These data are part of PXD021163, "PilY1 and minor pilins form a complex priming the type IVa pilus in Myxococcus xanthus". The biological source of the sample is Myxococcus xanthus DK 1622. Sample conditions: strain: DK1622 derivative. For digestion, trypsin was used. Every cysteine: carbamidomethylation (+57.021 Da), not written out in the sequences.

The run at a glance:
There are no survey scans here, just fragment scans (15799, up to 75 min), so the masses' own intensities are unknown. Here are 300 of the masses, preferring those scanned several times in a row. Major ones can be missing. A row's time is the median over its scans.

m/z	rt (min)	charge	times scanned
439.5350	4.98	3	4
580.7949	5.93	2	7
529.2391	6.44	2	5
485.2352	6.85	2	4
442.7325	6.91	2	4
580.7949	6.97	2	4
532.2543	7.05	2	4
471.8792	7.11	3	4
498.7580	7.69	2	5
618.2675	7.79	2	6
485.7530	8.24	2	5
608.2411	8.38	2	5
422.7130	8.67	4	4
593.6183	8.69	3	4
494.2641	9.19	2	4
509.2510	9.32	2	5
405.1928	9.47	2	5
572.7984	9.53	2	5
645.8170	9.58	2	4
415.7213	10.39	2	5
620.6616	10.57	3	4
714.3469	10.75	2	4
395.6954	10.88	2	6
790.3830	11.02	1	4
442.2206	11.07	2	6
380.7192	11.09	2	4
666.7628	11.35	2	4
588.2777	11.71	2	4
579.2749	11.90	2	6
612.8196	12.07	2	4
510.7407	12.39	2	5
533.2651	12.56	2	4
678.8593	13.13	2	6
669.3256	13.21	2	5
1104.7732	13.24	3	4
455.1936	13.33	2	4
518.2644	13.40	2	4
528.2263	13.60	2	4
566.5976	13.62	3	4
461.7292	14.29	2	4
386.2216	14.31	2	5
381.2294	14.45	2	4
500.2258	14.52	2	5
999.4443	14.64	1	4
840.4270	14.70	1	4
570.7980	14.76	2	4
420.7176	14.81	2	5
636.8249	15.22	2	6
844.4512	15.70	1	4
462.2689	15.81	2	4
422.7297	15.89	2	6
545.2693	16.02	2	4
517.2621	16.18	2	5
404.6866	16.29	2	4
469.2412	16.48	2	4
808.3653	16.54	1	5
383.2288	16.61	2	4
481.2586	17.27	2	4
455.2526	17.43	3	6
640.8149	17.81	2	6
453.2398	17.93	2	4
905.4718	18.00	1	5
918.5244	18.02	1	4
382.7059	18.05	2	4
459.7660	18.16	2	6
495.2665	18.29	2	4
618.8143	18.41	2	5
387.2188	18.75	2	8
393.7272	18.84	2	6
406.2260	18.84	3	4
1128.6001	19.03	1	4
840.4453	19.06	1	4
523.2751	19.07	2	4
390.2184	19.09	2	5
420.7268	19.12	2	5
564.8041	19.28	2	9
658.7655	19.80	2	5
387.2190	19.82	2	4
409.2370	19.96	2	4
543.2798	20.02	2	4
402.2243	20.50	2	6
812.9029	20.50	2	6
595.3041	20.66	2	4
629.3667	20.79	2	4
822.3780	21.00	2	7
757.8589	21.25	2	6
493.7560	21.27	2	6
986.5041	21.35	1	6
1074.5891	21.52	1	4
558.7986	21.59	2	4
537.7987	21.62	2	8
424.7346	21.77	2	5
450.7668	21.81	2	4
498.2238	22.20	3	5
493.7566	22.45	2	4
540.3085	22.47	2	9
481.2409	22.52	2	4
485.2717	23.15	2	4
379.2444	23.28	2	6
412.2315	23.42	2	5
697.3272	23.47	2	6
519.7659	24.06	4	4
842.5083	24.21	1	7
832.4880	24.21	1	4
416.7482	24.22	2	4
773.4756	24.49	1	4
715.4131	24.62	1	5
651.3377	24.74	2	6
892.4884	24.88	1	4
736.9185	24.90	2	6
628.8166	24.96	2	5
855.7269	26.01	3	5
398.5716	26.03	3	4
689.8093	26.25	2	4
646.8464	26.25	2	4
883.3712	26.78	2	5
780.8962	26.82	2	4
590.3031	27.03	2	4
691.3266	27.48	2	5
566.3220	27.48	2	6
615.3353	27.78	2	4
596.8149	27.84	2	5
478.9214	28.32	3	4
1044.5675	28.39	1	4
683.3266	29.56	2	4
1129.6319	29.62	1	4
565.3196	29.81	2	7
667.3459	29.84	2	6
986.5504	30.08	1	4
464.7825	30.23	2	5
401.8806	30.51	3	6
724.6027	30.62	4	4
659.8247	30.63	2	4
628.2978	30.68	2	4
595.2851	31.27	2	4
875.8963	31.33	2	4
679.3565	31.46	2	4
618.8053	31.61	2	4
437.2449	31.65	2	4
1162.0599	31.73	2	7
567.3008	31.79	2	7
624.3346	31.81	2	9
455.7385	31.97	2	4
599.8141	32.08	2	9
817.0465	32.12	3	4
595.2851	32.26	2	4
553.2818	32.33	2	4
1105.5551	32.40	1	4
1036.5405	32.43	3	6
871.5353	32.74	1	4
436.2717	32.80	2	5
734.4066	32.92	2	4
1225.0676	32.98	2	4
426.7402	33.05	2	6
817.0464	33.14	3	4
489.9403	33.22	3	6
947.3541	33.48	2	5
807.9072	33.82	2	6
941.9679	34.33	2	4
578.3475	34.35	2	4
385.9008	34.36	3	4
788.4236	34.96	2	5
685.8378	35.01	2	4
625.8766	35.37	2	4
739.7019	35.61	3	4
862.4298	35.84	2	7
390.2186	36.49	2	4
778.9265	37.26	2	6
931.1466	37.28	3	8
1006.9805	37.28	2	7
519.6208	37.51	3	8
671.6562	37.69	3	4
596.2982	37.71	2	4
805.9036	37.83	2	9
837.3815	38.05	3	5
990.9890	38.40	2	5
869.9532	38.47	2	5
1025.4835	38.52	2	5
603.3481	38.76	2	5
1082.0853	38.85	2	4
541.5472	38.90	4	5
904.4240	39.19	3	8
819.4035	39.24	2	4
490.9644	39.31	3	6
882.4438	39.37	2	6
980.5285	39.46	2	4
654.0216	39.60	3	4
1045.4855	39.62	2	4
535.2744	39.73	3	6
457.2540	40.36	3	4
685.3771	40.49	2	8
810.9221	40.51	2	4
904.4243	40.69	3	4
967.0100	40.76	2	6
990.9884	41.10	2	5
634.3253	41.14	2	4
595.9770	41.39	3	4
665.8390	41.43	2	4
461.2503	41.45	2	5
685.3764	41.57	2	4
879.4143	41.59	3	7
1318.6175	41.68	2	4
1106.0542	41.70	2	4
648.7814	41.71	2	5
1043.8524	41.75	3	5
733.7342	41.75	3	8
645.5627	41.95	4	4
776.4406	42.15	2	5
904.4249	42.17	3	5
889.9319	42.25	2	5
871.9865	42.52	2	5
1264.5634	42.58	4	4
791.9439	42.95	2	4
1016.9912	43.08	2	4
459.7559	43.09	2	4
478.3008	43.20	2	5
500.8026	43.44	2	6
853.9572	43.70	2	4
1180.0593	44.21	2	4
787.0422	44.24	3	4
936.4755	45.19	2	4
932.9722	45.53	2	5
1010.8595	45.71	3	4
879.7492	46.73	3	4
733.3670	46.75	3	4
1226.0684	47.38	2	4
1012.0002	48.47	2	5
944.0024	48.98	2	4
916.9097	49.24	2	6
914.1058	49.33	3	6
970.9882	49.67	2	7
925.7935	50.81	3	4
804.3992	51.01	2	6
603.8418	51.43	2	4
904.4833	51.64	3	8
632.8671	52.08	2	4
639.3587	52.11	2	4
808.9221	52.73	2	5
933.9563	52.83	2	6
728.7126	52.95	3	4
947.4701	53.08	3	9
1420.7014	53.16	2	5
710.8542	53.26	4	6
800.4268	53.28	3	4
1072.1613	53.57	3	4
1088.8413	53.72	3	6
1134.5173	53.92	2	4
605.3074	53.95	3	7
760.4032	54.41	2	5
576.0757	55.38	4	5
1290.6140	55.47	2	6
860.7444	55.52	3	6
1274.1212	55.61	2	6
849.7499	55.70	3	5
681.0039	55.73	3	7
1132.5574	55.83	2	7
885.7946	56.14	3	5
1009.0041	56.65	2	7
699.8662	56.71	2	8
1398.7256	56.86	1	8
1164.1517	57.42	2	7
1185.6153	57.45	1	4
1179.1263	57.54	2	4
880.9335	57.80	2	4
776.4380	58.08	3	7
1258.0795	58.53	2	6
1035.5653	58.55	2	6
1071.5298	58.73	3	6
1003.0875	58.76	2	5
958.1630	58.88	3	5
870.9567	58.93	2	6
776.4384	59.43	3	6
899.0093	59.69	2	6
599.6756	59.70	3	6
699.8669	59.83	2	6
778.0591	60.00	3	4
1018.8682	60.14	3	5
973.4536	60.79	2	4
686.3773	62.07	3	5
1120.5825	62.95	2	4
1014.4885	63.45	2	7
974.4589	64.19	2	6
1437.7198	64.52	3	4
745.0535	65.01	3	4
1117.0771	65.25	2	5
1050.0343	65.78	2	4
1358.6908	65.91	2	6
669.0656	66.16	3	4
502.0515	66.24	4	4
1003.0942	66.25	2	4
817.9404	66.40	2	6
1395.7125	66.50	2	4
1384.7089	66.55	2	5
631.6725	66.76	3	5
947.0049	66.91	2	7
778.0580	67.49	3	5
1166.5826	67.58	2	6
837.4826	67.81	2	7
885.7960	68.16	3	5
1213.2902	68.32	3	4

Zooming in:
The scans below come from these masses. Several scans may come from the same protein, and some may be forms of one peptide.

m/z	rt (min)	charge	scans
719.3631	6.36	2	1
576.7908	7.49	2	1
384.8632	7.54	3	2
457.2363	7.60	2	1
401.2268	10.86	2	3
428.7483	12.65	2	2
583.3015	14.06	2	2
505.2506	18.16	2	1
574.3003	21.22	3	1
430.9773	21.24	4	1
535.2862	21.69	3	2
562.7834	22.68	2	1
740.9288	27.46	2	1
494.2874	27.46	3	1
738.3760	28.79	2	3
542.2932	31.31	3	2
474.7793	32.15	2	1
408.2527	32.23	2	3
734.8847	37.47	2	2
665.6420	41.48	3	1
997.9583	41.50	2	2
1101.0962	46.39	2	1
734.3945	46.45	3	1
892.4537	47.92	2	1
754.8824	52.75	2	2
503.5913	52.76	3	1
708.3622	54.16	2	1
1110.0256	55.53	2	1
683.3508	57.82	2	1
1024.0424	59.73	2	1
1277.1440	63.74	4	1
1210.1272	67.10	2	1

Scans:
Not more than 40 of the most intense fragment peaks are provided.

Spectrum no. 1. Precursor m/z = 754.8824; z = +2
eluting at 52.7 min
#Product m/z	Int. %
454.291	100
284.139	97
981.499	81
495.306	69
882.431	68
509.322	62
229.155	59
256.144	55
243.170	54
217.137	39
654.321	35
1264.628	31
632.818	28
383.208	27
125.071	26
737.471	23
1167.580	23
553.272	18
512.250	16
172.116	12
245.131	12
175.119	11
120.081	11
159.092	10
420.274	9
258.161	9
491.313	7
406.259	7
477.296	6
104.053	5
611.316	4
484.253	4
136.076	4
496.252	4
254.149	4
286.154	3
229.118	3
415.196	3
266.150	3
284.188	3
Candidate sequences:
1. MLPWVEVTGGTYR | 0.99
Protein: Cyclic nucleotide-binding domain protein (MXAN_6249, Q1CYZ5)
Ion assignments: y9 at 981.499, y8 at 882.431, a2 at 217.137, y6 at 654.321, y11 at 1264.628, y11^2 at 632.818, internal PWV at 383.208, y10 at 1167.580, y5 at 553.272, internal PWVE at 512.250, b2 at 245.131, y1 at 175.119, W immonium at 159.092, M immonium at 104.053, internal PWVEV at 611.316, Y immonium at 136.076, y4 at 496.252, internal WVE at 415.196

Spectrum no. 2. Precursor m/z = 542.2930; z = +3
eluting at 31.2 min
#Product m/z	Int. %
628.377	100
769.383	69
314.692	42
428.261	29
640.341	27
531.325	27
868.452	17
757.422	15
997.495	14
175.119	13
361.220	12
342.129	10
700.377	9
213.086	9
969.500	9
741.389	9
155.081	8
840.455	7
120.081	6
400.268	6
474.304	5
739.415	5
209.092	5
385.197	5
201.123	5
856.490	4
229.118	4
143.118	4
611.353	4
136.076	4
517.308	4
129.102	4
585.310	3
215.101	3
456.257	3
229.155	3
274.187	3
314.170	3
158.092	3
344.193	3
Candidate sequences:
1. RTGLPDEVEPGLSVR | 0.99
Protein: Cyclic nucleotide-binding domain protein (MXAN_6249, Q1CYZ5)
Ion assignments: y6 at 628.377, b7 at 769.383, y6^2 at 314.692, b4 at 428.261, b6 at 640.341, y5 at 531.325, b8 at 868.452, y7 at 757.422, b9 at 997.495, y1 at 175.119, y3 at 361.220, internal PDE at 342.129, internal PD at 213.086, a9 at 969.500, a7 at 741.389, internal PG at 155.081, a8 at 840.455, a4 at 400.268, y4 at 474.304, y7-18 at 739.415, b7^2 at 385.197, internal LS at 201.123, y8 at 856.490, internal EV at 229.118, y6-17 at 611.353, y2 at 274.187, b3^2 at 158.092, y3-17 at 344.193

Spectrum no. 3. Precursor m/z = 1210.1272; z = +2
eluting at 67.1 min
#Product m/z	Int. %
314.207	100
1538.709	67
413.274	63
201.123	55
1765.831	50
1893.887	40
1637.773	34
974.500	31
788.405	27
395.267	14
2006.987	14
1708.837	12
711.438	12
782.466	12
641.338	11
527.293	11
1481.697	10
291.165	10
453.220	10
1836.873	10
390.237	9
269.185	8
Candidate sequences:
1. SIIVLGAGAVGCEFASVFNHVGSK | 0.99
Protein: Dihydrolipoyl dehydrogenase (lpdA, Q1D4M9)
Ion assignments: b3 at 314.207, y14 at 1538.709, b4 at 413.274, b2 at 201.123, y17 at 1765.831, y19 at 1893.887, y15 at 1637.773, y9 at 974.500, y7 at 788.405, b4-18 at 395.267, y20 at 2006.987, y16 at 1708.837, b8 at 711.438, b9 at 782.466, y6 at 641.338, y5 at 527.293, y13 at 1481.697, y3 at 291.165, y18 at 1836.873, y4 at 390.237

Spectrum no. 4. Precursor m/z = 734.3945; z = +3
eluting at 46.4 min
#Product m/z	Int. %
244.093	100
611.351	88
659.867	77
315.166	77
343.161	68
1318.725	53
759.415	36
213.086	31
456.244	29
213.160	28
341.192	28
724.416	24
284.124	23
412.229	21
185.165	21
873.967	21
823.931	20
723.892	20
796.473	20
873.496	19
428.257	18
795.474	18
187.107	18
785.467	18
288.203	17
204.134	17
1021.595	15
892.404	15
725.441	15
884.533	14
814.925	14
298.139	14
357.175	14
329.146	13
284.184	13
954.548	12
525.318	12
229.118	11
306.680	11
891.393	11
Candidate sequences:
1. AGDVIVEAGAPAEHVFLLAHGK | 0.99
Protein: Cyclic nucleotide-binding domain protein (MXAN_6249, Q1CYZ5)
Ion assignments: b3 at 244.093, y12^2 at 659.867, a4 at 315.166, b4 at 343.161, y12 at 1318.725, y15^2 at 759.415, b5 at 456.244, internal VI at 213.160, y3 at 341.192, y4 at 412.229, internal VI-28 at 185.165, y16^2 at 823.931, y14^2 at 723.892, y2-17 at 187.107, y7 at 785.467, y2 at 204.134, y9 at 1021.595, y8 at 884.533, y16-18^2 at 814.925, internal PAE at 298.139, internal VEAG at 357.175, internal EAGA at 329.146, y5 at 525.318, internal VE at 229.118

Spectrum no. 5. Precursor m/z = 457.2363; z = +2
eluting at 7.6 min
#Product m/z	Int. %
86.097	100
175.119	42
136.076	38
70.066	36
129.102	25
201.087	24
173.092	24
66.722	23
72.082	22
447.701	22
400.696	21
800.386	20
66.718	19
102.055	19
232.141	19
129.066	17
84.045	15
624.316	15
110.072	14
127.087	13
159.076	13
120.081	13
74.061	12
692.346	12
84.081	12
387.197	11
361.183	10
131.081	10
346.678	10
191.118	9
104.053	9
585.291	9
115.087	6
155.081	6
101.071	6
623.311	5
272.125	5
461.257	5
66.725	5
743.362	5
Candidate sequences:
1. LGGTCLHR | 0.98
Protein: Dihydrolipoyl dehydrogenase (lpdA, Q1D4M9)
Ion assignments: L/I immonium at 86.097, y1 at 175.119, y7^2 at 400.696, y7 at 800.386, H immonium at 110.072, T immonium at 74.061, y4 at 585.291, y6 at 743.362

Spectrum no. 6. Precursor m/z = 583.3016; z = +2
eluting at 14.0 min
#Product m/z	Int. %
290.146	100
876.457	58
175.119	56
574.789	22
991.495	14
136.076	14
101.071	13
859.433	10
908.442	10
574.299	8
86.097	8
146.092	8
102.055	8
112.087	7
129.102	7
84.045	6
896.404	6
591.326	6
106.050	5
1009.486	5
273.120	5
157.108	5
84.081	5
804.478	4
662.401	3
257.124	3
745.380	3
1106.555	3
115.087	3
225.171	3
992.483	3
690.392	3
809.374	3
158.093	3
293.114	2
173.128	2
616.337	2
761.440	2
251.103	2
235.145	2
Candidate sequences:
1. RLSYAVADDR | 0.99
Protein: Cyclic nucleotide-binding domain protein (MXAN_6249, Q1CYZ5)
Ion assignments: y2 at 290.146, b8 at 876.457, y1 at 175.119, prec-17^2 at 574.789, b9 at 991.495, Y immonium at 136.076, b8-17 at 859.433, prec-18^2 at 574.299, L/I immonium at 86.097, R-17 immonium at 112.087, y8 at 896.404, b5 at 591.326, y9 at 1009.486, y2-17 at 273.120, y1-18 at 157.108, a6 at 662.401, y9-17 at 992.483, b6 at 690.392, y7 at 809.374, y1-17 at 158.093, b7 at 761.440, internal SY at 251.103

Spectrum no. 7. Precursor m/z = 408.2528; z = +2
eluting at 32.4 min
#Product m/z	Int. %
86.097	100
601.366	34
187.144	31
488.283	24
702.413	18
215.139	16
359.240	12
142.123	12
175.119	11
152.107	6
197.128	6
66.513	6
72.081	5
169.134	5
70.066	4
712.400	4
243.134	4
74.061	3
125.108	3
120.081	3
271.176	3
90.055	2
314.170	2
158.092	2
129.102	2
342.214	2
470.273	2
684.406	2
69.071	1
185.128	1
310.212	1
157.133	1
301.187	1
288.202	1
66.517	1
Candidate sequences:
1. LTIEALR | 0.99
Protein: Cyclic nucleotide-binding domain protein (MXAN_6249, Q1CYZ5)
Ion assignments: L/I immonium at 86.097, y5 at 601.366, a2 at 187.144, y4 at 488.283, y6 at 702.413, b2 at 215.139, y3 at 359.240, y1 at 175.119, b2-18 at 197.128, internal IE at 243.134, T immonium at 74.061, y2-17 at 271.176, internal IEA at 314.170, y1-17 at 158.092, y3-17 at 342.214, y4-18 at 470.273, y6-18 at 684.406, internal AL at 185.128, b3-18 at 310.212, internal AL-28 at 157.133, y5^2 at 301.187, y2 at 288.202

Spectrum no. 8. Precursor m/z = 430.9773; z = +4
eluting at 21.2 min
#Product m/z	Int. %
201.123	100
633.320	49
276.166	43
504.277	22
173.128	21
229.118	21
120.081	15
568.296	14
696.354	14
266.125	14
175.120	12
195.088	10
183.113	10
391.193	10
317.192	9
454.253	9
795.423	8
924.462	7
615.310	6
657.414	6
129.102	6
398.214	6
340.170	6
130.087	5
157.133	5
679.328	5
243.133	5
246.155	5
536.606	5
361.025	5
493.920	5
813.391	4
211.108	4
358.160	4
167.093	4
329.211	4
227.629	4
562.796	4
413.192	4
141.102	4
Candidate sequences:
1. LAGHFASLEVQNHAAR | 0.99
Protein: Cytochrome c oxidase, subunit III (coxC, Q1CZF0)
Ion assignments: F immonium at 120.081, y5 at 568.296, y6 at 696.354, internal AGH at 266.125, y1 at 175.120, y3 at 317.192, y4 at 454.253, y7 at 795.423, y8 at 924.462, y7^2 at 398.214, y6-17^2 at 340.170, a2 at 157.133, y6-17 at 679.328, y2 at 246.155, y15^3 at 536.606, y13^3 at 493.920, y4^2 at 227.629, y10^2 at 562.796, internal AGHF at 413.192

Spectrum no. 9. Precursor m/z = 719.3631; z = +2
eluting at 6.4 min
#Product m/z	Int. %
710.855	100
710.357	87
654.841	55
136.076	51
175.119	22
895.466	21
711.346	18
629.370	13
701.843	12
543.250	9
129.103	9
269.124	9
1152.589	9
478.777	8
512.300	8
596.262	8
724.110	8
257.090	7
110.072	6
Candidate sequences:
1. ERQEHELINNR | 0.99
Protein: Cyclic nucleotide-binding domain protein (MXAN_6249, Q1CYZ5)
Ion assignments: prec-17^2 at 710.855, prec-18^2 at 710.357, y10^2 at 654.841, y1 at 175.119, y7 at 895.466, y5 at 629.370, b4 at 543.250, b2-17 at 269.124, y9 at 1152.589, H immonium at 110.072

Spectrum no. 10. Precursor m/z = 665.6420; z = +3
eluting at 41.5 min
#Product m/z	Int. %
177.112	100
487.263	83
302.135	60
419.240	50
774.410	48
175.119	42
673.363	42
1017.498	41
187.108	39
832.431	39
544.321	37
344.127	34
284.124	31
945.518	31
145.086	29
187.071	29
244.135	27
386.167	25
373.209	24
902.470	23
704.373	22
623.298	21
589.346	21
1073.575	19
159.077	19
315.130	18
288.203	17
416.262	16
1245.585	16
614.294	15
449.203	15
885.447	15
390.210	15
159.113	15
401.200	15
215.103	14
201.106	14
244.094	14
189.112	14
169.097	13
Candidate sequences:
1. VSDVFSDPMDQTEQQLR | 0.99
Protein: Cyclic nucleotide-binding domain protein (MXAN_6249, Q1CYZ5)
Ion assignments: b3 at 302.135, y6 at 774.410, y1 at 175.119, y5 at 673.363, y8 at 1017.498, b2 at 187.108, y4 at 544.321, internal DPM at 344.127, b3-18 at 284.124, a4 at 373.209, y7 at 902.470, y10^2 at 623.298, y2 at 288.203, y3 at 416.262, y10 at 1245.585, y10-18^2 at 614.294, internal SDVF at 449.203, y7-17 at 885.447, a2 at 159.113, b4 at 401.200, internal DV at 215.103, internal DQ at 244.094, b2-18 at 169.097
Probable co-eluting peptide: DAAGAIQDAVPFR, charge 2, m/z 665.84; its peaks: b2 at 187.071, b4 at 315.130, b5 at 386.167, y3 at 419.240, y5 at 589.346, y6 at 704.373, y7 at 832.431, y8 at 945.518, y10 at 1073.575

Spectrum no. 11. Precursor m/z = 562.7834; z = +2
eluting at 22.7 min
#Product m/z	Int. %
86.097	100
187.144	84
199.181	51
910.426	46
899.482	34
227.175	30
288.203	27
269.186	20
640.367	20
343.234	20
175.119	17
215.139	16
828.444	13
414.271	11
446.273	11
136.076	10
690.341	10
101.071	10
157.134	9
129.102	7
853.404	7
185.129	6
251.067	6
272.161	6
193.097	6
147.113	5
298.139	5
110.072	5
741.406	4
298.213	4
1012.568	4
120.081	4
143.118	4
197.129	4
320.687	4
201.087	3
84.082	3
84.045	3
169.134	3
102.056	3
Candidate sequences:
1. TLGYEDSAIR | 0.99
Protein: Mechanosensitive ion channel/cyclic nucleotide-binding domain protein (MXAN_2799, Q1D8K7)
Ion assignments: L/I immonium at 86.097, a2 at 187.144, y8 at 910.426, y2 at 288.203, y1 at 175.119, b2 at 215.139, y4 at 446.273, Y immonium at 136.076, y6 at 690.341, internal AI-28 at 157.134, y7 at 853.404, internal AI at 185.129, b3 at 272.161, b2-18 at 197.129, E-18 immonium at 84.045, E immonium at 102.056
Probable co-eluting peptide: ILASTPEAPVK, charge 2, m/z 563.33; its peaks: y1 at 147.113, b2 at 227.175, b3 at 298.213, y3 at 343.234, y4 at 414.271, y6 at 640.367, y8 at 828.444, y9 at 899.482, y10 at 1012.568

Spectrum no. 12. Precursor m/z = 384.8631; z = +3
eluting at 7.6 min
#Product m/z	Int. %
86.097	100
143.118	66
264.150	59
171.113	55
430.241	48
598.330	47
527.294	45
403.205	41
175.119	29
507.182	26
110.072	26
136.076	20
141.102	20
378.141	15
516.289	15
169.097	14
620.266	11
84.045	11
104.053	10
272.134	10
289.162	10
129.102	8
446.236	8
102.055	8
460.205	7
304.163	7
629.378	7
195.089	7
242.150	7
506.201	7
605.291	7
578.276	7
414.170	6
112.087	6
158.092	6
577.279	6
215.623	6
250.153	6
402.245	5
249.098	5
Candidate sequences:
1. QEHELINNR | 0.99
Protein: Cyclic nucleotide-binding domain protein (MXAN_6249, Q1CYZ5)
Ion assignments: L/I immonium at 86.097, y3 at 403.205, y1 at 175.119, b4-17 at 507.182, H immonium at 110.072, b3-17 at 378.141, y4 at 516.289, b5-17 at 620.266, E-18 immonium at 84.045, y2-17 at 272.134, y2 at 289.162, E immonium at 102.055, y5 at 629.378, b4-18 at 506.201, R-17 immonium at 112.087, y1-17 at 158.092

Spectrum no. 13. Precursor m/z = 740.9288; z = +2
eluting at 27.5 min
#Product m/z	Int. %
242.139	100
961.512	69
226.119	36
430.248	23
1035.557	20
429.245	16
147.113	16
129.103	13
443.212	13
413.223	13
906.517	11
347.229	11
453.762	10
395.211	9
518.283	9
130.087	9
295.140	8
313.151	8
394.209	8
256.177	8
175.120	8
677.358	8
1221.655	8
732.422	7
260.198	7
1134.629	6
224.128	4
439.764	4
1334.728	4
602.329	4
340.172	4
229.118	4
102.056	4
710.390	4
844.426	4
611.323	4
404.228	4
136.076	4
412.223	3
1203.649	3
Candidate sequences:
1. RVPVSGGGPVEVSLK | 0.99
Protein: Serine/threonine protein kinase (MXAN_5696, Q1D0I9)
Ion assignments: b11 at 1035.557, y1 at 147.113, y1-18 at 129.103, b10 at 906.517, y3 at 347.229, b10^2 at 453.762, b11^2 at 518.283, y1-17 at 130.087, b2 at 256.177, b13 at 1221.655, prec-17^2 at 732.422, y2 at 260.198, b12 at 1134.629, b14 at 1334.728, b13-18^2 at 602.329, E immonium at 102.056, b8 at 710.390, b9^2 at 404.228, b13-18 at 1203.649

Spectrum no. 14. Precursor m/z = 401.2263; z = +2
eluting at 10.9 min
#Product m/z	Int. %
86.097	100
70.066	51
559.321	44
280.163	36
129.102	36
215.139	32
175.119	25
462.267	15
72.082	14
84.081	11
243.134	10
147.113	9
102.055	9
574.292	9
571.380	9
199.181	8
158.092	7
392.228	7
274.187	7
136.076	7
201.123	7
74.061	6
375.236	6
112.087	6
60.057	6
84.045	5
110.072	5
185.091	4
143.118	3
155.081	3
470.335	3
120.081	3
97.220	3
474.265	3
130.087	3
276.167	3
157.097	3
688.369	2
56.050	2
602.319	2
Candidate sequences:
1. LEPSVTR | 0.99
Protein: Serine/threonine protein kinase (MXAN_5696, Q1D0I9)
Ion assignments: L/I immonium at 86.097, P immonium at 70.066, y5 at 559.321, y5^2 at 280.163, a2 at 215.139, y1 at 175.119, y4 at 462.267, V immonium at 72.082, b2 at 243.134, E immonium at 102.055, y1-17 at 158.092, internal VT at 201.123, T immonium at 74.061, y3 at 375.236, R-17 immonium at 112.087, E-18 immonium at 84.045, internal PS at 185.091, y2 at 276.167, internal PS-28 at 157.097, y6 at 688.369

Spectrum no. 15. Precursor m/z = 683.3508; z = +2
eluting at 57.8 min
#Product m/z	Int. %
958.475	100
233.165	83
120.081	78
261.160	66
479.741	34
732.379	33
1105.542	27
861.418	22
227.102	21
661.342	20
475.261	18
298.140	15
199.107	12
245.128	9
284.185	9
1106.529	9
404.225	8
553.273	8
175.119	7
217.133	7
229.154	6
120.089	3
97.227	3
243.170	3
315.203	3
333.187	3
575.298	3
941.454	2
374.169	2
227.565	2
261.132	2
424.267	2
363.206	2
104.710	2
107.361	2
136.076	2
Candidate sequences:
1. FLFPEAWAAASR | 0.99
Protein: Cytochrome c oxidase, subunit III (coxC, Q1CZF0)
Ion assignments: y9 at 958.475, a2 at 233.165, F immonium at 120.081, b2 at 261.160, y9^2 at 479.741, y7 at 732.379, y10 at 1105.542, y8 at 861.418, internal PE at 227.102, y6 at 661.342, y5 at 475.261, internal PEA at 298.140, internal PE-28 at 199.107, internal FP at 245.128, y4 at 404.225, y10^2 at 553.273, y1 at 175.119, internal FP-28 at 217.133, y3 at 333.187, y9-17 at 941.454, internal FPE at 374.169

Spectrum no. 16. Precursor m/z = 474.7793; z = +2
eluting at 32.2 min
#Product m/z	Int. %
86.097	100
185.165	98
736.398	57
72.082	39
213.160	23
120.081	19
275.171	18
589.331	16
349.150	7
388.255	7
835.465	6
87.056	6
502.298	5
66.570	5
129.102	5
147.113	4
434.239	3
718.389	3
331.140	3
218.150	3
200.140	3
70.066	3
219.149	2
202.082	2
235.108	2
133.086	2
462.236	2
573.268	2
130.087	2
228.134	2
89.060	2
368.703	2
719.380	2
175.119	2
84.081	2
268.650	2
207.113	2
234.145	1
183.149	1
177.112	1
Candidate sequences:
1. LVFSNIGAK | 0.99
Protein: Cyclic nucleotide-binding domain protein (MXAN_6249, Q1CYZ5)
Ion assignments: L/I immonium at 86.097, a2 at 185.165, y7 at 736.398, V immonium at 72.082, b2 at 213.160, F immonium at 120.081, y3 at 275.171, y6 at 589.331, internal FSN at 349.150, y4 at 388.255, y8 at 835.465, N immonium at 87.056, y5 at 502.298, y1-18 at 129.102, y1 at 147.113, y7-18 at 718.389, internal FSN-18 at 331.140, y2 at 218.150, y2-18 at 200.140, internal SN at 202.082, internal FS at 235.108, internal FSNI at 462.236, y1-17 at 130.087, internal NI at 228.134, y7^2 at 368.703, K-17 immonium at 84.081, internal FS-28 at 207.113

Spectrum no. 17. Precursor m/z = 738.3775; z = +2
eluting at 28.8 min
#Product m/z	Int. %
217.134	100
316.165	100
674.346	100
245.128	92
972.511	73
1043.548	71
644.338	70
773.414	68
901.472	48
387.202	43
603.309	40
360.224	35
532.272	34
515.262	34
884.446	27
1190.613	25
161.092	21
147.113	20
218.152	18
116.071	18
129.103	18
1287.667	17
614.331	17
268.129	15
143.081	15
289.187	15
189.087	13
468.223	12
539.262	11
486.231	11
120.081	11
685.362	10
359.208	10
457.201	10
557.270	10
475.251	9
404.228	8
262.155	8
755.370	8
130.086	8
Candidate sequences:
1. STPFAAQVAAGDAAAK | 0.99
Protein: Small ribosomal subunit protein uS11 (rpsK, Q1D750)
Ion assignments: internal PF-28 at 217.134, internal PFA at 316.165, y8 at 674.346, internal PF at 245.128, y11 at 972.511, y12 at 1043.548, y14^2 at 644.338, y9 at 773.414, y10 at 901.472, internal PFAA at 387.202, y7 at 603.309, y4 at 360.224, y6 at 532.272, internal PFAAQ at 515.262, y10-17 at 884.446, y13 at 1190.613, a2 at 161.092, y1 at 147.113, y2 at 218.152, y1-18 at 129.103, y14 at 1287.667, internal PFAAQV at 614.331, b3-18 at 268.129, internal AA at 143.081, y3 at 289.187, b2 at 189.087, b5-18 at 486.231, F immonium at 120.081, b6-18 at 557.270, y5 at 475.251, y1-17 at 130.086

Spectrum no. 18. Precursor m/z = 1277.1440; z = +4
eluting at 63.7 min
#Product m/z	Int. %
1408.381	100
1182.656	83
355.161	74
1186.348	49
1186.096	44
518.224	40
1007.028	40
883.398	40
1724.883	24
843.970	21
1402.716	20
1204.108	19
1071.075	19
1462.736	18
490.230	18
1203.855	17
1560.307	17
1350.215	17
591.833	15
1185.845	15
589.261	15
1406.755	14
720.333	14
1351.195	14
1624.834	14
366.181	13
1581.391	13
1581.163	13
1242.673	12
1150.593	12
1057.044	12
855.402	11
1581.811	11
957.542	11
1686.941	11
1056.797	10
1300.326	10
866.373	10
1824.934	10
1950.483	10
Candidate sequences: no peptide assigned

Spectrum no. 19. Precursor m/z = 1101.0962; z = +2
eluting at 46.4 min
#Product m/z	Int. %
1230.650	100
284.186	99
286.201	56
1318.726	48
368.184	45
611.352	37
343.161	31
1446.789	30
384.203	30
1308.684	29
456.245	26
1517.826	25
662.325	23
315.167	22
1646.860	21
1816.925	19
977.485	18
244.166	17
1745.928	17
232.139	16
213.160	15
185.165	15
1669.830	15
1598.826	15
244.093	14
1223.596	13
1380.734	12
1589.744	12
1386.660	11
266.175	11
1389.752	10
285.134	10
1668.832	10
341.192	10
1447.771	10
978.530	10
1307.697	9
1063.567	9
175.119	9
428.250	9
The same neutral mass as scan 4, at another charge and at about the same time. Recurring here: that scan's b3, b4, b5, y3 and y12.
Candidate sequences:
1. AGDVIVEAGAPAEHVFLLAHGK | 0.90
Protein: Cyclic nucleotide-binding domain protein (MXAN_6249, Q1CYZ5)
Ion assignments: y12 at 1318.726, b4 at 343.161, y14 at 1446.789, internal HVF at 384.203, b5 at 456.245, y15 at 1517.826, a4 at 315.167, y16 at 1646.860, y17 at 1745.928, b3 at 244.093, y13 at 1389.752, y3 at 341.192, a5 at 428.250

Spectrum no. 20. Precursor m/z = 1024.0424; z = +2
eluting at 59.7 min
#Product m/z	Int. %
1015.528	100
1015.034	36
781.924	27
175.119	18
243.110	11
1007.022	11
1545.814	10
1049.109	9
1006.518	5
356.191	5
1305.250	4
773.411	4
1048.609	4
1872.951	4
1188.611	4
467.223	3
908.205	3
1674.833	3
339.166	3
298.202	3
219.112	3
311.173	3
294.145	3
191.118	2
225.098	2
Candidate sequences:
1. QNLEPLFEQYINNLRR | 0.85
Protein: Keratin, type II cytoskeletal 5 (KRT5, P13647, Homo sapiens) (or a close relative), a common contaminant
Ion assignments: prec-17^2 at 1015.528, prec-18^2 at 1015.034, y12^2 at 781.924, y1 at 175.119, b2 at 243.110, y12-17 at 1545.814, b3 at 356.191, y12-17^2 at 773.411, b15 at 1872.951, y9-17 at 1188.611, b4-18 at 467.223, y13-17 at 1674.833, b3-17 at 339.166, b2-18 at 225.098

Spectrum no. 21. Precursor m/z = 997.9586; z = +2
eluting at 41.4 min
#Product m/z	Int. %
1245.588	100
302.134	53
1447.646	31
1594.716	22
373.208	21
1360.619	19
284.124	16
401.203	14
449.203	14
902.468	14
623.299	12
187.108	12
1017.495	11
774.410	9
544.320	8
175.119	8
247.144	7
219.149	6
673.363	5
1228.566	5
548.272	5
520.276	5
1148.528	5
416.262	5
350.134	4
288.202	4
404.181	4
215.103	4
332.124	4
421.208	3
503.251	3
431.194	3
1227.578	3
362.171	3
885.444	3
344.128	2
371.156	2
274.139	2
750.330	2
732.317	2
The same neutral mass as scan 10, in a different charge state and at about the same time. The peaks in common include that scan's y3, y4, y5, y6, y7, y8, y10 and y10^2.
Candidate sequences:
1. VSDVFSDPMDQTEQQLR | 0.99
Protein: Cyclic nucleotide-binding domain protein (MXAN_6249, Q1CYZ5)
Ion assignments: y10 at 1245.588, b3 at 302.134, y12 at 1447.646, y13 at 1594.716, a4 at 373.208, y11 at 1360.619, b3-18 at 284.124, b4 at 401.203, internal SDVF at 449.203, y7 at 902.468, y10^2 at 623.299, b2 at 187.108, y8 at 1017.495, y6 at 774.410, y4 at 544.320, y1 at 175.119, internal VF at 247.144, internal VF-28 at 219.149, y5 at 673.363, y10-17 at 1228.566, b5 at 548.272, a5 at 520.276, y9 at 1148.528, y3 at 416.262, internal FSD at 350.134, y2 at 288.202, internal DV at 215.103, internal FSD-18 at 332.124, y10-18 at 1227.578, internal DVF at 362.171, y7-17 at 885.444, internal DPM at 344.128, a3 at 274.139, b7 at 750.330, b7-18 at 732.317

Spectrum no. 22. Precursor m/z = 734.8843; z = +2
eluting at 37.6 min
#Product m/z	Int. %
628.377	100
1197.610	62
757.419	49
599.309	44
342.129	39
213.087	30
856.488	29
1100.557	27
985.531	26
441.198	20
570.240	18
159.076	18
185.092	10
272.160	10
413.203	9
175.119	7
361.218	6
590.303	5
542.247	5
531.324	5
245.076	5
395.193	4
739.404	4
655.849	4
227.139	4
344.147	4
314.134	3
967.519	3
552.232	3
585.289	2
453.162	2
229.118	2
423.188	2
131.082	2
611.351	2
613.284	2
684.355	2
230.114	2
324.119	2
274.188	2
Relative to scan 2, the neutral mass is about 156.10 Da lighter. The peaks in common include scan 2's y1, y2, y3, y5, y6, y7 and y8. Shifted by that mass: that scan's b4 to 272.160 (b3 here), b7 to 613.284 (b6 here).
Candidate sequences:
1. TGLPDEVEPGLSVR | 0.99
Protein: Cyclic nucleotide-binding domain protein (MXAN_6249, Q1CYZ5)
Ion assignments: y6 at 628.377, y11 at 1197.610, y7 at 757.419, y11^2 at 599.309, internal PDE at 342.129, internal PD at 213.087, y8 at 856.488, y10 at 1100.557, y9 at 985.531, internal PDEV at 441.198, internal PDEVE at 570.240, b2 at 159.076, internal PD-28 at 185.092, b3 at 272.160, y1 at 175.119, y3 at 361.218, y11-18^2 at 590.303, y5 at 531.324, internal DE at 245.076, y7-18 at 739.404, y12^2 at 655.849, internal DEV at 344.147, y9-18 at 967.519, a6 at 585.289, internal EV at 229.118, a2 at 131.082, y6-17 at 611.351, b6 at 613.284, y13^2 at 684.355, internal PDE-18 at 324.119, y2 at 274.188

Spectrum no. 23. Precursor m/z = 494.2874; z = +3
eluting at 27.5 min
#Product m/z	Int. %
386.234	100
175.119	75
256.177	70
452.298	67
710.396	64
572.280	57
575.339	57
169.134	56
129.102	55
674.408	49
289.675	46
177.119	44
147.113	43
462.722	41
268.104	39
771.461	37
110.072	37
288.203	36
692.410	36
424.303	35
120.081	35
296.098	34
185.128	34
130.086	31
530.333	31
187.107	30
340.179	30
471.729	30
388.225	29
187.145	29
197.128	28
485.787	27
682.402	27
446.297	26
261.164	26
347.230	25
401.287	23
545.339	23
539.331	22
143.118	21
The same neutral mass as scan 13, in a different charge state and at about the same time. Shared peaks include scan 13's b2, b8, y1 and y3.
Candidate sequences:
1. RVPVSGGGPVEVSLK | 0.99
Protein: Serine/threonine protein kinase (MXAN_5696, Q1D0I9)
Ion assignments: y7^2 at 386.234, b2 at 256.177, b4 at 452.298, b8 at 710.396, y5 at 575.339, internal VP-28 at 169.134, y1-18 at 129.102, y6 at 674.408, b6-18^2 at 289.675, b3^2 at 177.119, y1 at 147.113, y7 at 771.461, a4 at 424.303, y1-17 at 130.086, internal VS at 187.107, internal VP at 197.128, a8 at 682.402, y4 at 446.297, b5-18^2 at 261.164, y3 at 347.230, b5 at 539.331

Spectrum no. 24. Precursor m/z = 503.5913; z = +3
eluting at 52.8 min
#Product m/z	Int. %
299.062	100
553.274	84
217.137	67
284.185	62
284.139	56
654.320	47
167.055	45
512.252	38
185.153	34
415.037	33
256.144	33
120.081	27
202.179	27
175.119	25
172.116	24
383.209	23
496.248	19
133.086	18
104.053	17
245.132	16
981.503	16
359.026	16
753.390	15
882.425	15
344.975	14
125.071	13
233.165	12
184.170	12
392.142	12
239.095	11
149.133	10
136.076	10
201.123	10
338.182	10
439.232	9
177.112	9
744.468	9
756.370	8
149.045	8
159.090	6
The same neutral mass as scan 1, in a different charge state and at about the same time. Shared peaks include that scan's b2, y1, y4, y5, y6, y8 and y9.
Candidate sequences:
1. MLPWVEVTGGTYR | 0.99
Protein: Cyclic nucleotide-binding domain protein (MXAN_6249, Q1CYZ5)
Ion assignments: y5 at 553.274, a2 at 217.137, y6 at 654.320, internal PWVE at 512.252, y1 at 175.119, internal PWV at 383.209, y4 at 496.248, M immonium at 104.053, b2 at 245.132, y9 at 981.503, y7 at 753.390, y8 at 882.425, Y immonium at 136.076, y2 at 338.182, y3 at 439.232, b6 at 756.370, W immonium at 159.090

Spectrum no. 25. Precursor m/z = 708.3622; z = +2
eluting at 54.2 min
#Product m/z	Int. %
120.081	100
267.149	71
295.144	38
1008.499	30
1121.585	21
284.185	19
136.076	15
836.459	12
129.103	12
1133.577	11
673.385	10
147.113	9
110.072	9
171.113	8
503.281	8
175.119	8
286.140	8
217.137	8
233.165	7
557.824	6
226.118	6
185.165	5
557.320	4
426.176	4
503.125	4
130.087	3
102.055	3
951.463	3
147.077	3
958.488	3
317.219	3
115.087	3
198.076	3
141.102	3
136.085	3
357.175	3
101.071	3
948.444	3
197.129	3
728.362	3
Candidate sequences:
1. FFIGDYGLADAVK | 0.99
Protein: Mechanosensitive ion channel/cyclic nucleotide-binding domain protein (MXAN_2799, Q1D8K7)
Ion assignments: F immonium at 120.081, a2 at 267.149, b2 at 295.144, y10 at 1008.499, y11 at 1121.585, Y immonium at 136.076, y8 at 836.459, y1-18 at 129.103, y7 at 673.385, y1 at 147.113, internal IG at 171.113, y5 at 503.281, internal IGD at 286.140, y1-17 at 130.087, y3 at 317.219, internal GLAD at 357.175

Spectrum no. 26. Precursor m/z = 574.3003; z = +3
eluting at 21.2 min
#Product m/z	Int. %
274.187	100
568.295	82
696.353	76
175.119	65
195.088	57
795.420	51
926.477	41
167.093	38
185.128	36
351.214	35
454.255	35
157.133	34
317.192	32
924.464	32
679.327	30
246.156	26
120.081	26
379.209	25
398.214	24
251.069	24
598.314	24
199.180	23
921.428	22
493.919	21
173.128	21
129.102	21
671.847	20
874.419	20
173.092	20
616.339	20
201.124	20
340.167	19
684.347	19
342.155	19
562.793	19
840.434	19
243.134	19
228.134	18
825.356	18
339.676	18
Same neutral mass as scan 8, in a different charge state and at about the same time. Shared peaks include that scan's y4, y5, y6, y7, y7^2, y8, y10^2 and y13^3.
Candidate sequences:
1. LAGHFASLEVQNHAAR | 0.99
Protein: Cytochrome c oxidase, subunit III (coxC, Q1CZF0)
Ion assignments: y5 at 568.295, y6 at 696.353, y1 at 175.119, internal GH at 195.088, y7 at 795.420, b9 at 926.477, internal GH-28 at 167.093, b2 at 185.128, a4 at 351.214, y4 at 454.255, a2 at 157.133, y3 at 317.192, y8 at 924.464, y6-17 at 679.327, y2 at 246.156, F immonium at 120.081, b4 at 379.209, y7^2 at 398.214, y11^2 at 598.314, y13^3 at 493.919, internal SL-28 at 173.128, y12^2 at 671.847, internal SL at 201.124, y6-17^2 at 340.167, b7 at 684.347, internal GHF at 342.155, y10^2 at 562.793, internal LE at 243.134, internal VQ at 228.134

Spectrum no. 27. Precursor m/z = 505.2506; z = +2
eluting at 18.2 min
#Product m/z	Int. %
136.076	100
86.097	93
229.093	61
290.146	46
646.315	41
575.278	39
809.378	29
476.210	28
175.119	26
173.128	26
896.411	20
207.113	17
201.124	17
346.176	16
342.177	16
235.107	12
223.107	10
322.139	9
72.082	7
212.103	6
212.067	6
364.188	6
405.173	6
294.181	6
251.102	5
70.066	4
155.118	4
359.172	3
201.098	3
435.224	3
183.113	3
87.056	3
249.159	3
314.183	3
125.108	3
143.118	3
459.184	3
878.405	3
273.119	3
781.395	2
Compared with scan 6, the neutral mass is about 156.10 Da lighter. The peaks in common include scan 6's y1, y2, y7 and y8. Shifted by that mass: that scan's b5 to 435.224 (b4 here).
Candidate sequences:
1. LSYAVADDR | 0.99
Protein: Cyclic nucleotide-binding domain protein (MXAN_6249, Q1CYZ5)
Ion assignments: Y immonium at 136.076, L/I immonium at 86.097, y2 at 290.146, y6 at 646.315, y5 at 575.278, y7 at 809.378, y4 at 476.210, y1 at 175.119, a2 at 173.128, y8 at 896.411, internal YA-28 at 207.113, b2 at 201.124, b3-18 at 346.176, internal YA at 235.107, internal SY-28 at 223.107, internal SYA at 322.139, V immonium at 72.082, b3 at 364.188, y3 at 405.173, internal SY at 251.102, b4 at 435.224, b2-18 at 183.113, y4-17 at 459.184, y8-18 at 878.405, y2-17 at 273.119

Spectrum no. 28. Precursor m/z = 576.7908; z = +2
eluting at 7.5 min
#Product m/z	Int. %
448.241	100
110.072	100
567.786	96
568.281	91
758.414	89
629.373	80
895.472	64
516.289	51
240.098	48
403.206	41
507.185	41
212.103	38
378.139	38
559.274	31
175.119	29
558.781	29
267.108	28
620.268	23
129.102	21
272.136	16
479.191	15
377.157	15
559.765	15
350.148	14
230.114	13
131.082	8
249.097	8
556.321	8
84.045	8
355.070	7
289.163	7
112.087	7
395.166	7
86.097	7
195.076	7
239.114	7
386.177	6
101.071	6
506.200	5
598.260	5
The same neutral mass as scan 12, at another charge and at about the same time. Recurring here: that scan's y1, y2, y3, y4 and y5.
Candidate sequences:
1. QEHELINNR | 0.99
Protein: Cyclic nucleotide-binding domain protein (MXAN_6249, Q1CYZ5)
Ion assignments: y7^2 at 448.241, H immonium at 110.072, prec-18^2 at 567.786, prec-17^2 at 568.281, y6 at 758.414, y5 at 629.373, y7 at 895.472, y4 at 516.289, b2-18 at 240.098, y3 at 403.206, b4-17 at 507.185, b3-17 at 378.139, y1 at 175.119, internal EH at 267.108, b5-17 at 620.268, y2-17 at 272.136, b3-18 at 377.157, a2 at 230.114, internal EH-18 at 249.097, E-18 immonium at 84.045, y2 at 289.163, R-17 immonium at 112.087, b3 at 395.166, L/I immonium at 86.097, internal EH-28 at 239.114, y3-17 at 386.177, a1 at 101.071, b4-18 at 506.200

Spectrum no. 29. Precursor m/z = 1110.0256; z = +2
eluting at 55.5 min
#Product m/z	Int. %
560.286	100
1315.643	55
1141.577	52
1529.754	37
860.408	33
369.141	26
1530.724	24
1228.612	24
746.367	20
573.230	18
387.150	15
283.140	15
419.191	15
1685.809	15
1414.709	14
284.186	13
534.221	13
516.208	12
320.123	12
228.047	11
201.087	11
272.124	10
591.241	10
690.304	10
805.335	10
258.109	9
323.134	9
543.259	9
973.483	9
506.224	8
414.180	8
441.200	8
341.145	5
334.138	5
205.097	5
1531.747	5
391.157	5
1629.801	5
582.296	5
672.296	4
Candidate sequences:
1. EAADFGVDVSSPAINWPNAMK | 0.99
Protein: Dihydrolipoyl dehydrogenase (lpdA, Q1D4M9)
Ion assignments: y5 at 560.286, y12 at 1315.643, y10 at 1141.577, y14 at 1529.754, y7 at 860.408, b4-18 at 369.141, y11 at 1228.612, y6 at 746.367, b6-18 at 573.230, b4 at 387.150, internal PNA at 283.140, internal DFGV at 419.191, y13 at 1414.709, b5 at 534.221, b5-18 at 516.208, internal DFG at 320.123, b2 at 201.087, b3 at 272.124, b6 at 591.241, b7 at 690.304, b8 at 805.335, internal AAD at 258.109, y5-17 at 543.259, y8 at 973.483, a5 at 506.224, internal PNAM at 414.180, internal ADF at 334.138, internal FG at 205.097, internal ADFG at 391.157, b7-18 at 672.296

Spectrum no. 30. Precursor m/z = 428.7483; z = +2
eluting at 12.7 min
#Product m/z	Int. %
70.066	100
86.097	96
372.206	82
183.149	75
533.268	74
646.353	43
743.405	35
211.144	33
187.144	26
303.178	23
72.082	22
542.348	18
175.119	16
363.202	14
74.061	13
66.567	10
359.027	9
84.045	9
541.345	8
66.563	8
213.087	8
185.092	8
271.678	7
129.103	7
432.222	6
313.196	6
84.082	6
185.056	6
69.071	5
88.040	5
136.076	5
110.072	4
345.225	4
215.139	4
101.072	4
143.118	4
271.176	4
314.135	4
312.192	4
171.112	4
Candidate sequences:
1. IPITEQR | 0.99
Protein: Cyclic nucleotide-binding domain protein (MXAN_6249, Q1CYZ5)
Ion assignments: P immonium at 70.066, L/I immonium at 86.097, y6^2 at 372.206, a2 at 183.149, y4 at 533.268, y5 at 646.353, y6 at 743.405, b2 at 211.144, internal IT-28 at 187.144, y2 at 303.178, y1 at 175.119, y6-18^2 at 363.202, T immonium at 74.061, E-18 immonium at 84.045, y3 at 432.222, internal IT at 215.139, Q immonium at 101.072, internal PIT at 312.192

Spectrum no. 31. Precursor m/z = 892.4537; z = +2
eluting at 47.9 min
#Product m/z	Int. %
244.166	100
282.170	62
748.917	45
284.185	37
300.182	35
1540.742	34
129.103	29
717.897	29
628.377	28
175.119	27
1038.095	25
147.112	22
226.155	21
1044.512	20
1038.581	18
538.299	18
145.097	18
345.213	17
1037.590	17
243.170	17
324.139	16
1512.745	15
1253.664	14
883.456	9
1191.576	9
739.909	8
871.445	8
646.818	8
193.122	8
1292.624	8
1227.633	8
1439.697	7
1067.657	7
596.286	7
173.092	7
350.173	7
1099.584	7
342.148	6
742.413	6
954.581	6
Candidate sequences:
1. DGDLRPAYGVFTFTPK | 0.99
Protein: Ser/Thr protein phosphatase family protein (MXAN_4779, Q1D332)
Ion assignments: y2 at 244.166, y13^2 at 748.917, b14 at 1540.742, y1-18 at 129.103, y1 at 147.112, y2-18 at 226.155, b10 at 1044.512, y3 at 345.213, a14 at 1512.745, prec-18^2 at 883.456, b11 at 1191.576, y13-18^2 at 739.909, b12^2 at 646.818, b12 at 1292.624, y11 at 1227.633, b13 at 1439.697, b11^2 at 596.286, internal TFT at 350.173

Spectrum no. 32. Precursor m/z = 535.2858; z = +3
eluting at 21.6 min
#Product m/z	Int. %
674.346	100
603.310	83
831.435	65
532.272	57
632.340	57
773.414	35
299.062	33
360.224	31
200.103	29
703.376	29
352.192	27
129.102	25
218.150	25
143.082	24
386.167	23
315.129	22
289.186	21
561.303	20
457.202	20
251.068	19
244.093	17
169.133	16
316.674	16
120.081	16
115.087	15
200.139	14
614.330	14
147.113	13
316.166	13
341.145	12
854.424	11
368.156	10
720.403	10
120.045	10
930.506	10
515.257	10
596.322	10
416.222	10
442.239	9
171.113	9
Against scan 17, the neutral mass is about 128.10 Da heavier. Shared peaks include that scan's y1, y2, y3, y4, y6, y7, y8 and y9.
Candidate sequences:
1. KSTPFAAQVAAGDAAAK | 0.99
Protein: Small ribosomal subunit protein uS11 (rpsK, Q1D750)
Ion assignments: y8 at 674.346, y7 at 603.310, b8 at 831.435, y6 at 532.272, b6 at 632.340, y9 at 773.414, y4 at 360.224, internal AQ at 200.103, b7 at 703.376, b7^2 at 352.192, y1-18 at 129.102, y2 at 218.150, internal AA at 143.082, internal AAGD at 315.129, y3 at 289.186, b5 at 561.303, internal AGD at 244.093, b6^2 at 316.674, F immonium at 120.081, internal AA-28 at 115.087, y2-18 at 200.139, b6-18 at 614.330, y1 at 147.113, internal PFA at 316.166, b9 at 930.506, b8^2 at 416.222, y10-18^2 at 442.239, internal VA at 171.113

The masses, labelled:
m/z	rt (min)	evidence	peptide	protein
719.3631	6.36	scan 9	ERQEHELINNR	Cyclic nucleotide-binding domain protein (Q1CYZ5)
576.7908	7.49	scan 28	QEHELINNR	Cyclic nucleotide-binding domain protein (Q1CYZ5)
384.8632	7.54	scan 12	QEHELINNR	Cyclic nucleotide-binding domain protein (Q1CYZ5)
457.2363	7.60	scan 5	LGGTCLHR	lpdA
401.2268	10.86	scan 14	LEPSVTR	Serine/threonine protein kinase (Q1D0I9)
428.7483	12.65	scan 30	IPITEQR	Cyclic nucleotide-binding domain protein (Q1CYZ5)
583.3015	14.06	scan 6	RLSYAVADDR	Cyclic nucleotide-binding domain protein (Q1CYZ5)
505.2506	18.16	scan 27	LSYAVADDR	Cyclic nucleotide-binding domain protein (Q1CYZ5)
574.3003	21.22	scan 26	LAGHFASLEVQNHAAR	coxC
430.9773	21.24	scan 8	LAGHFASLEVQNHAAR	coxC
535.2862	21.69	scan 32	KSTPFAAQVAAGDAAAK	rpsK
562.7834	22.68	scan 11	TLGYEDSAIR	Mechanosensitive ion channel/cyclic nucleotide-binding domain protein (Q1D8K7)
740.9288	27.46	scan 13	RVPVSGGGPVEVSLK	Serine/threonine protein kinase (Q1D0I9)
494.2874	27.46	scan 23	RVPVSGGGPVEVSLK	Serine/threonine protein kinase (Q1D0I9)
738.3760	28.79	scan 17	STPFAAQVAAGDAAAK	rpsK
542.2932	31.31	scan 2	RTGLPDEVEPGLSVR	Cyclic nucleotide-binding domain protein (Q1CYZ5)
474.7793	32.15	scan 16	LVFSNIGAK	Cyclic nucleotide-binding domain protein (Q1CYZ5)
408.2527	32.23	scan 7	LTIEALR	Cyclic nucleotide-binding domain protein (Q1CYZ5)
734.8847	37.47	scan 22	TGLPDEVEPGLSVR	Cyclic nucleotide-binding domain protein (Q1CYZ5)
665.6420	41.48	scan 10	VSDVFSDPMDQTEQQLR	Cyclic nucleotide-binding domain protein (Q1CYZ5)
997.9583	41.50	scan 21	VSDVFSDPMDQTEQQLR	Cyclic nucleotide-binding domain protein (Q1CYZ5)
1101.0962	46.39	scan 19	AGDVIVEAGAPAEHVFLLAHGK	Cyclic nucleotide-binding domain protein (Q1CYZ5)
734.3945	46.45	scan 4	AGDVIVEAGAPAEHVFLLAHGK	Cyclic nucleotide-binding domain protein (Q1CYZ5)
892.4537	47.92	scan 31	DGDLRPAYGVFTFTPK	Ser/Thr protein phosphatase family protein (Q1D332)
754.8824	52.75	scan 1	MLPWVEVTGGTYR	Cyclic nucleotide-binding domain protein (Q1CYZ5)
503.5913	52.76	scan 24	MLPWVEVTGGTYR	Cyclic nucleotide-binding domain protein (Q1CYZ5)
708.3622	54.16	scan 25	FFIGDYGLADAVK	Mechanosensitive ion channel/cyclic nucleotide-binding domain protein (Q1D8K7)
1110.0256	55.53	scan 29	EAADFGVDVSSPAINWPNAMK	lpdA
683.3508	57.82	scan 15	FLFPEAWAAASR	coxC
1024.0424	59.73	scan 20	QNLEPLFEQYINNLRR	KRT5 of Homo sapiens (or a close relative), a contaminant
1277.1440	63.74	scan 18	unassigned	-
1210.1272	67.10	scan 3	SIIVLGAGAVGCEFASVFNHVGSK	lpdA

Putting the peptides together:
- Scans 1, 2, 4, 6, 7, 9, 10, 12, 16, 19, 21, 22, 24, 27, 28 and 30: 12 peptides of Cyclic nucleotide-binding domain protein (MXAN_6249, Q1CYZ5). These scans cover residues 45-57, 61-79, 117-138, 268-302, 386-392 and 413-427 of its 465 residues.
- Scans 3, 5 and 29: 3 peptides of Dihydrolipoyl dehydrogenase (lpdA, Q1D4M9). These scans cover residues 39-46, 66-86 and 176-199 of its 465 residues.
- Scans 8, 15 and 26: 2 peptides of Cytochrome c oxidase, subunit III (coxC, Q1CZF0). These scans cover residues 18-33 and 59-70 of its 222 residues.
- Scans 11 and 25: 2 peptides of Mechanosensitive ion channel/cyclic nucleotide-binding domain protein (MXAN_2799, Q1D8K7). These scans cover residues 292-301 and 306-318 of its 525 residues.
- Scans 13, 14 and 23: 2 peptides of Serine/threonine protein kinase (MXAN_5696, Q1D0I9). These scans cover residues 744-765 of its 840 residues.
- Scans 17 and 32: 2 peptides of Small ribosomal subunit protein uS11 (rpsK, Q1D750). These scans cover residues 74-90 of its 146 residues.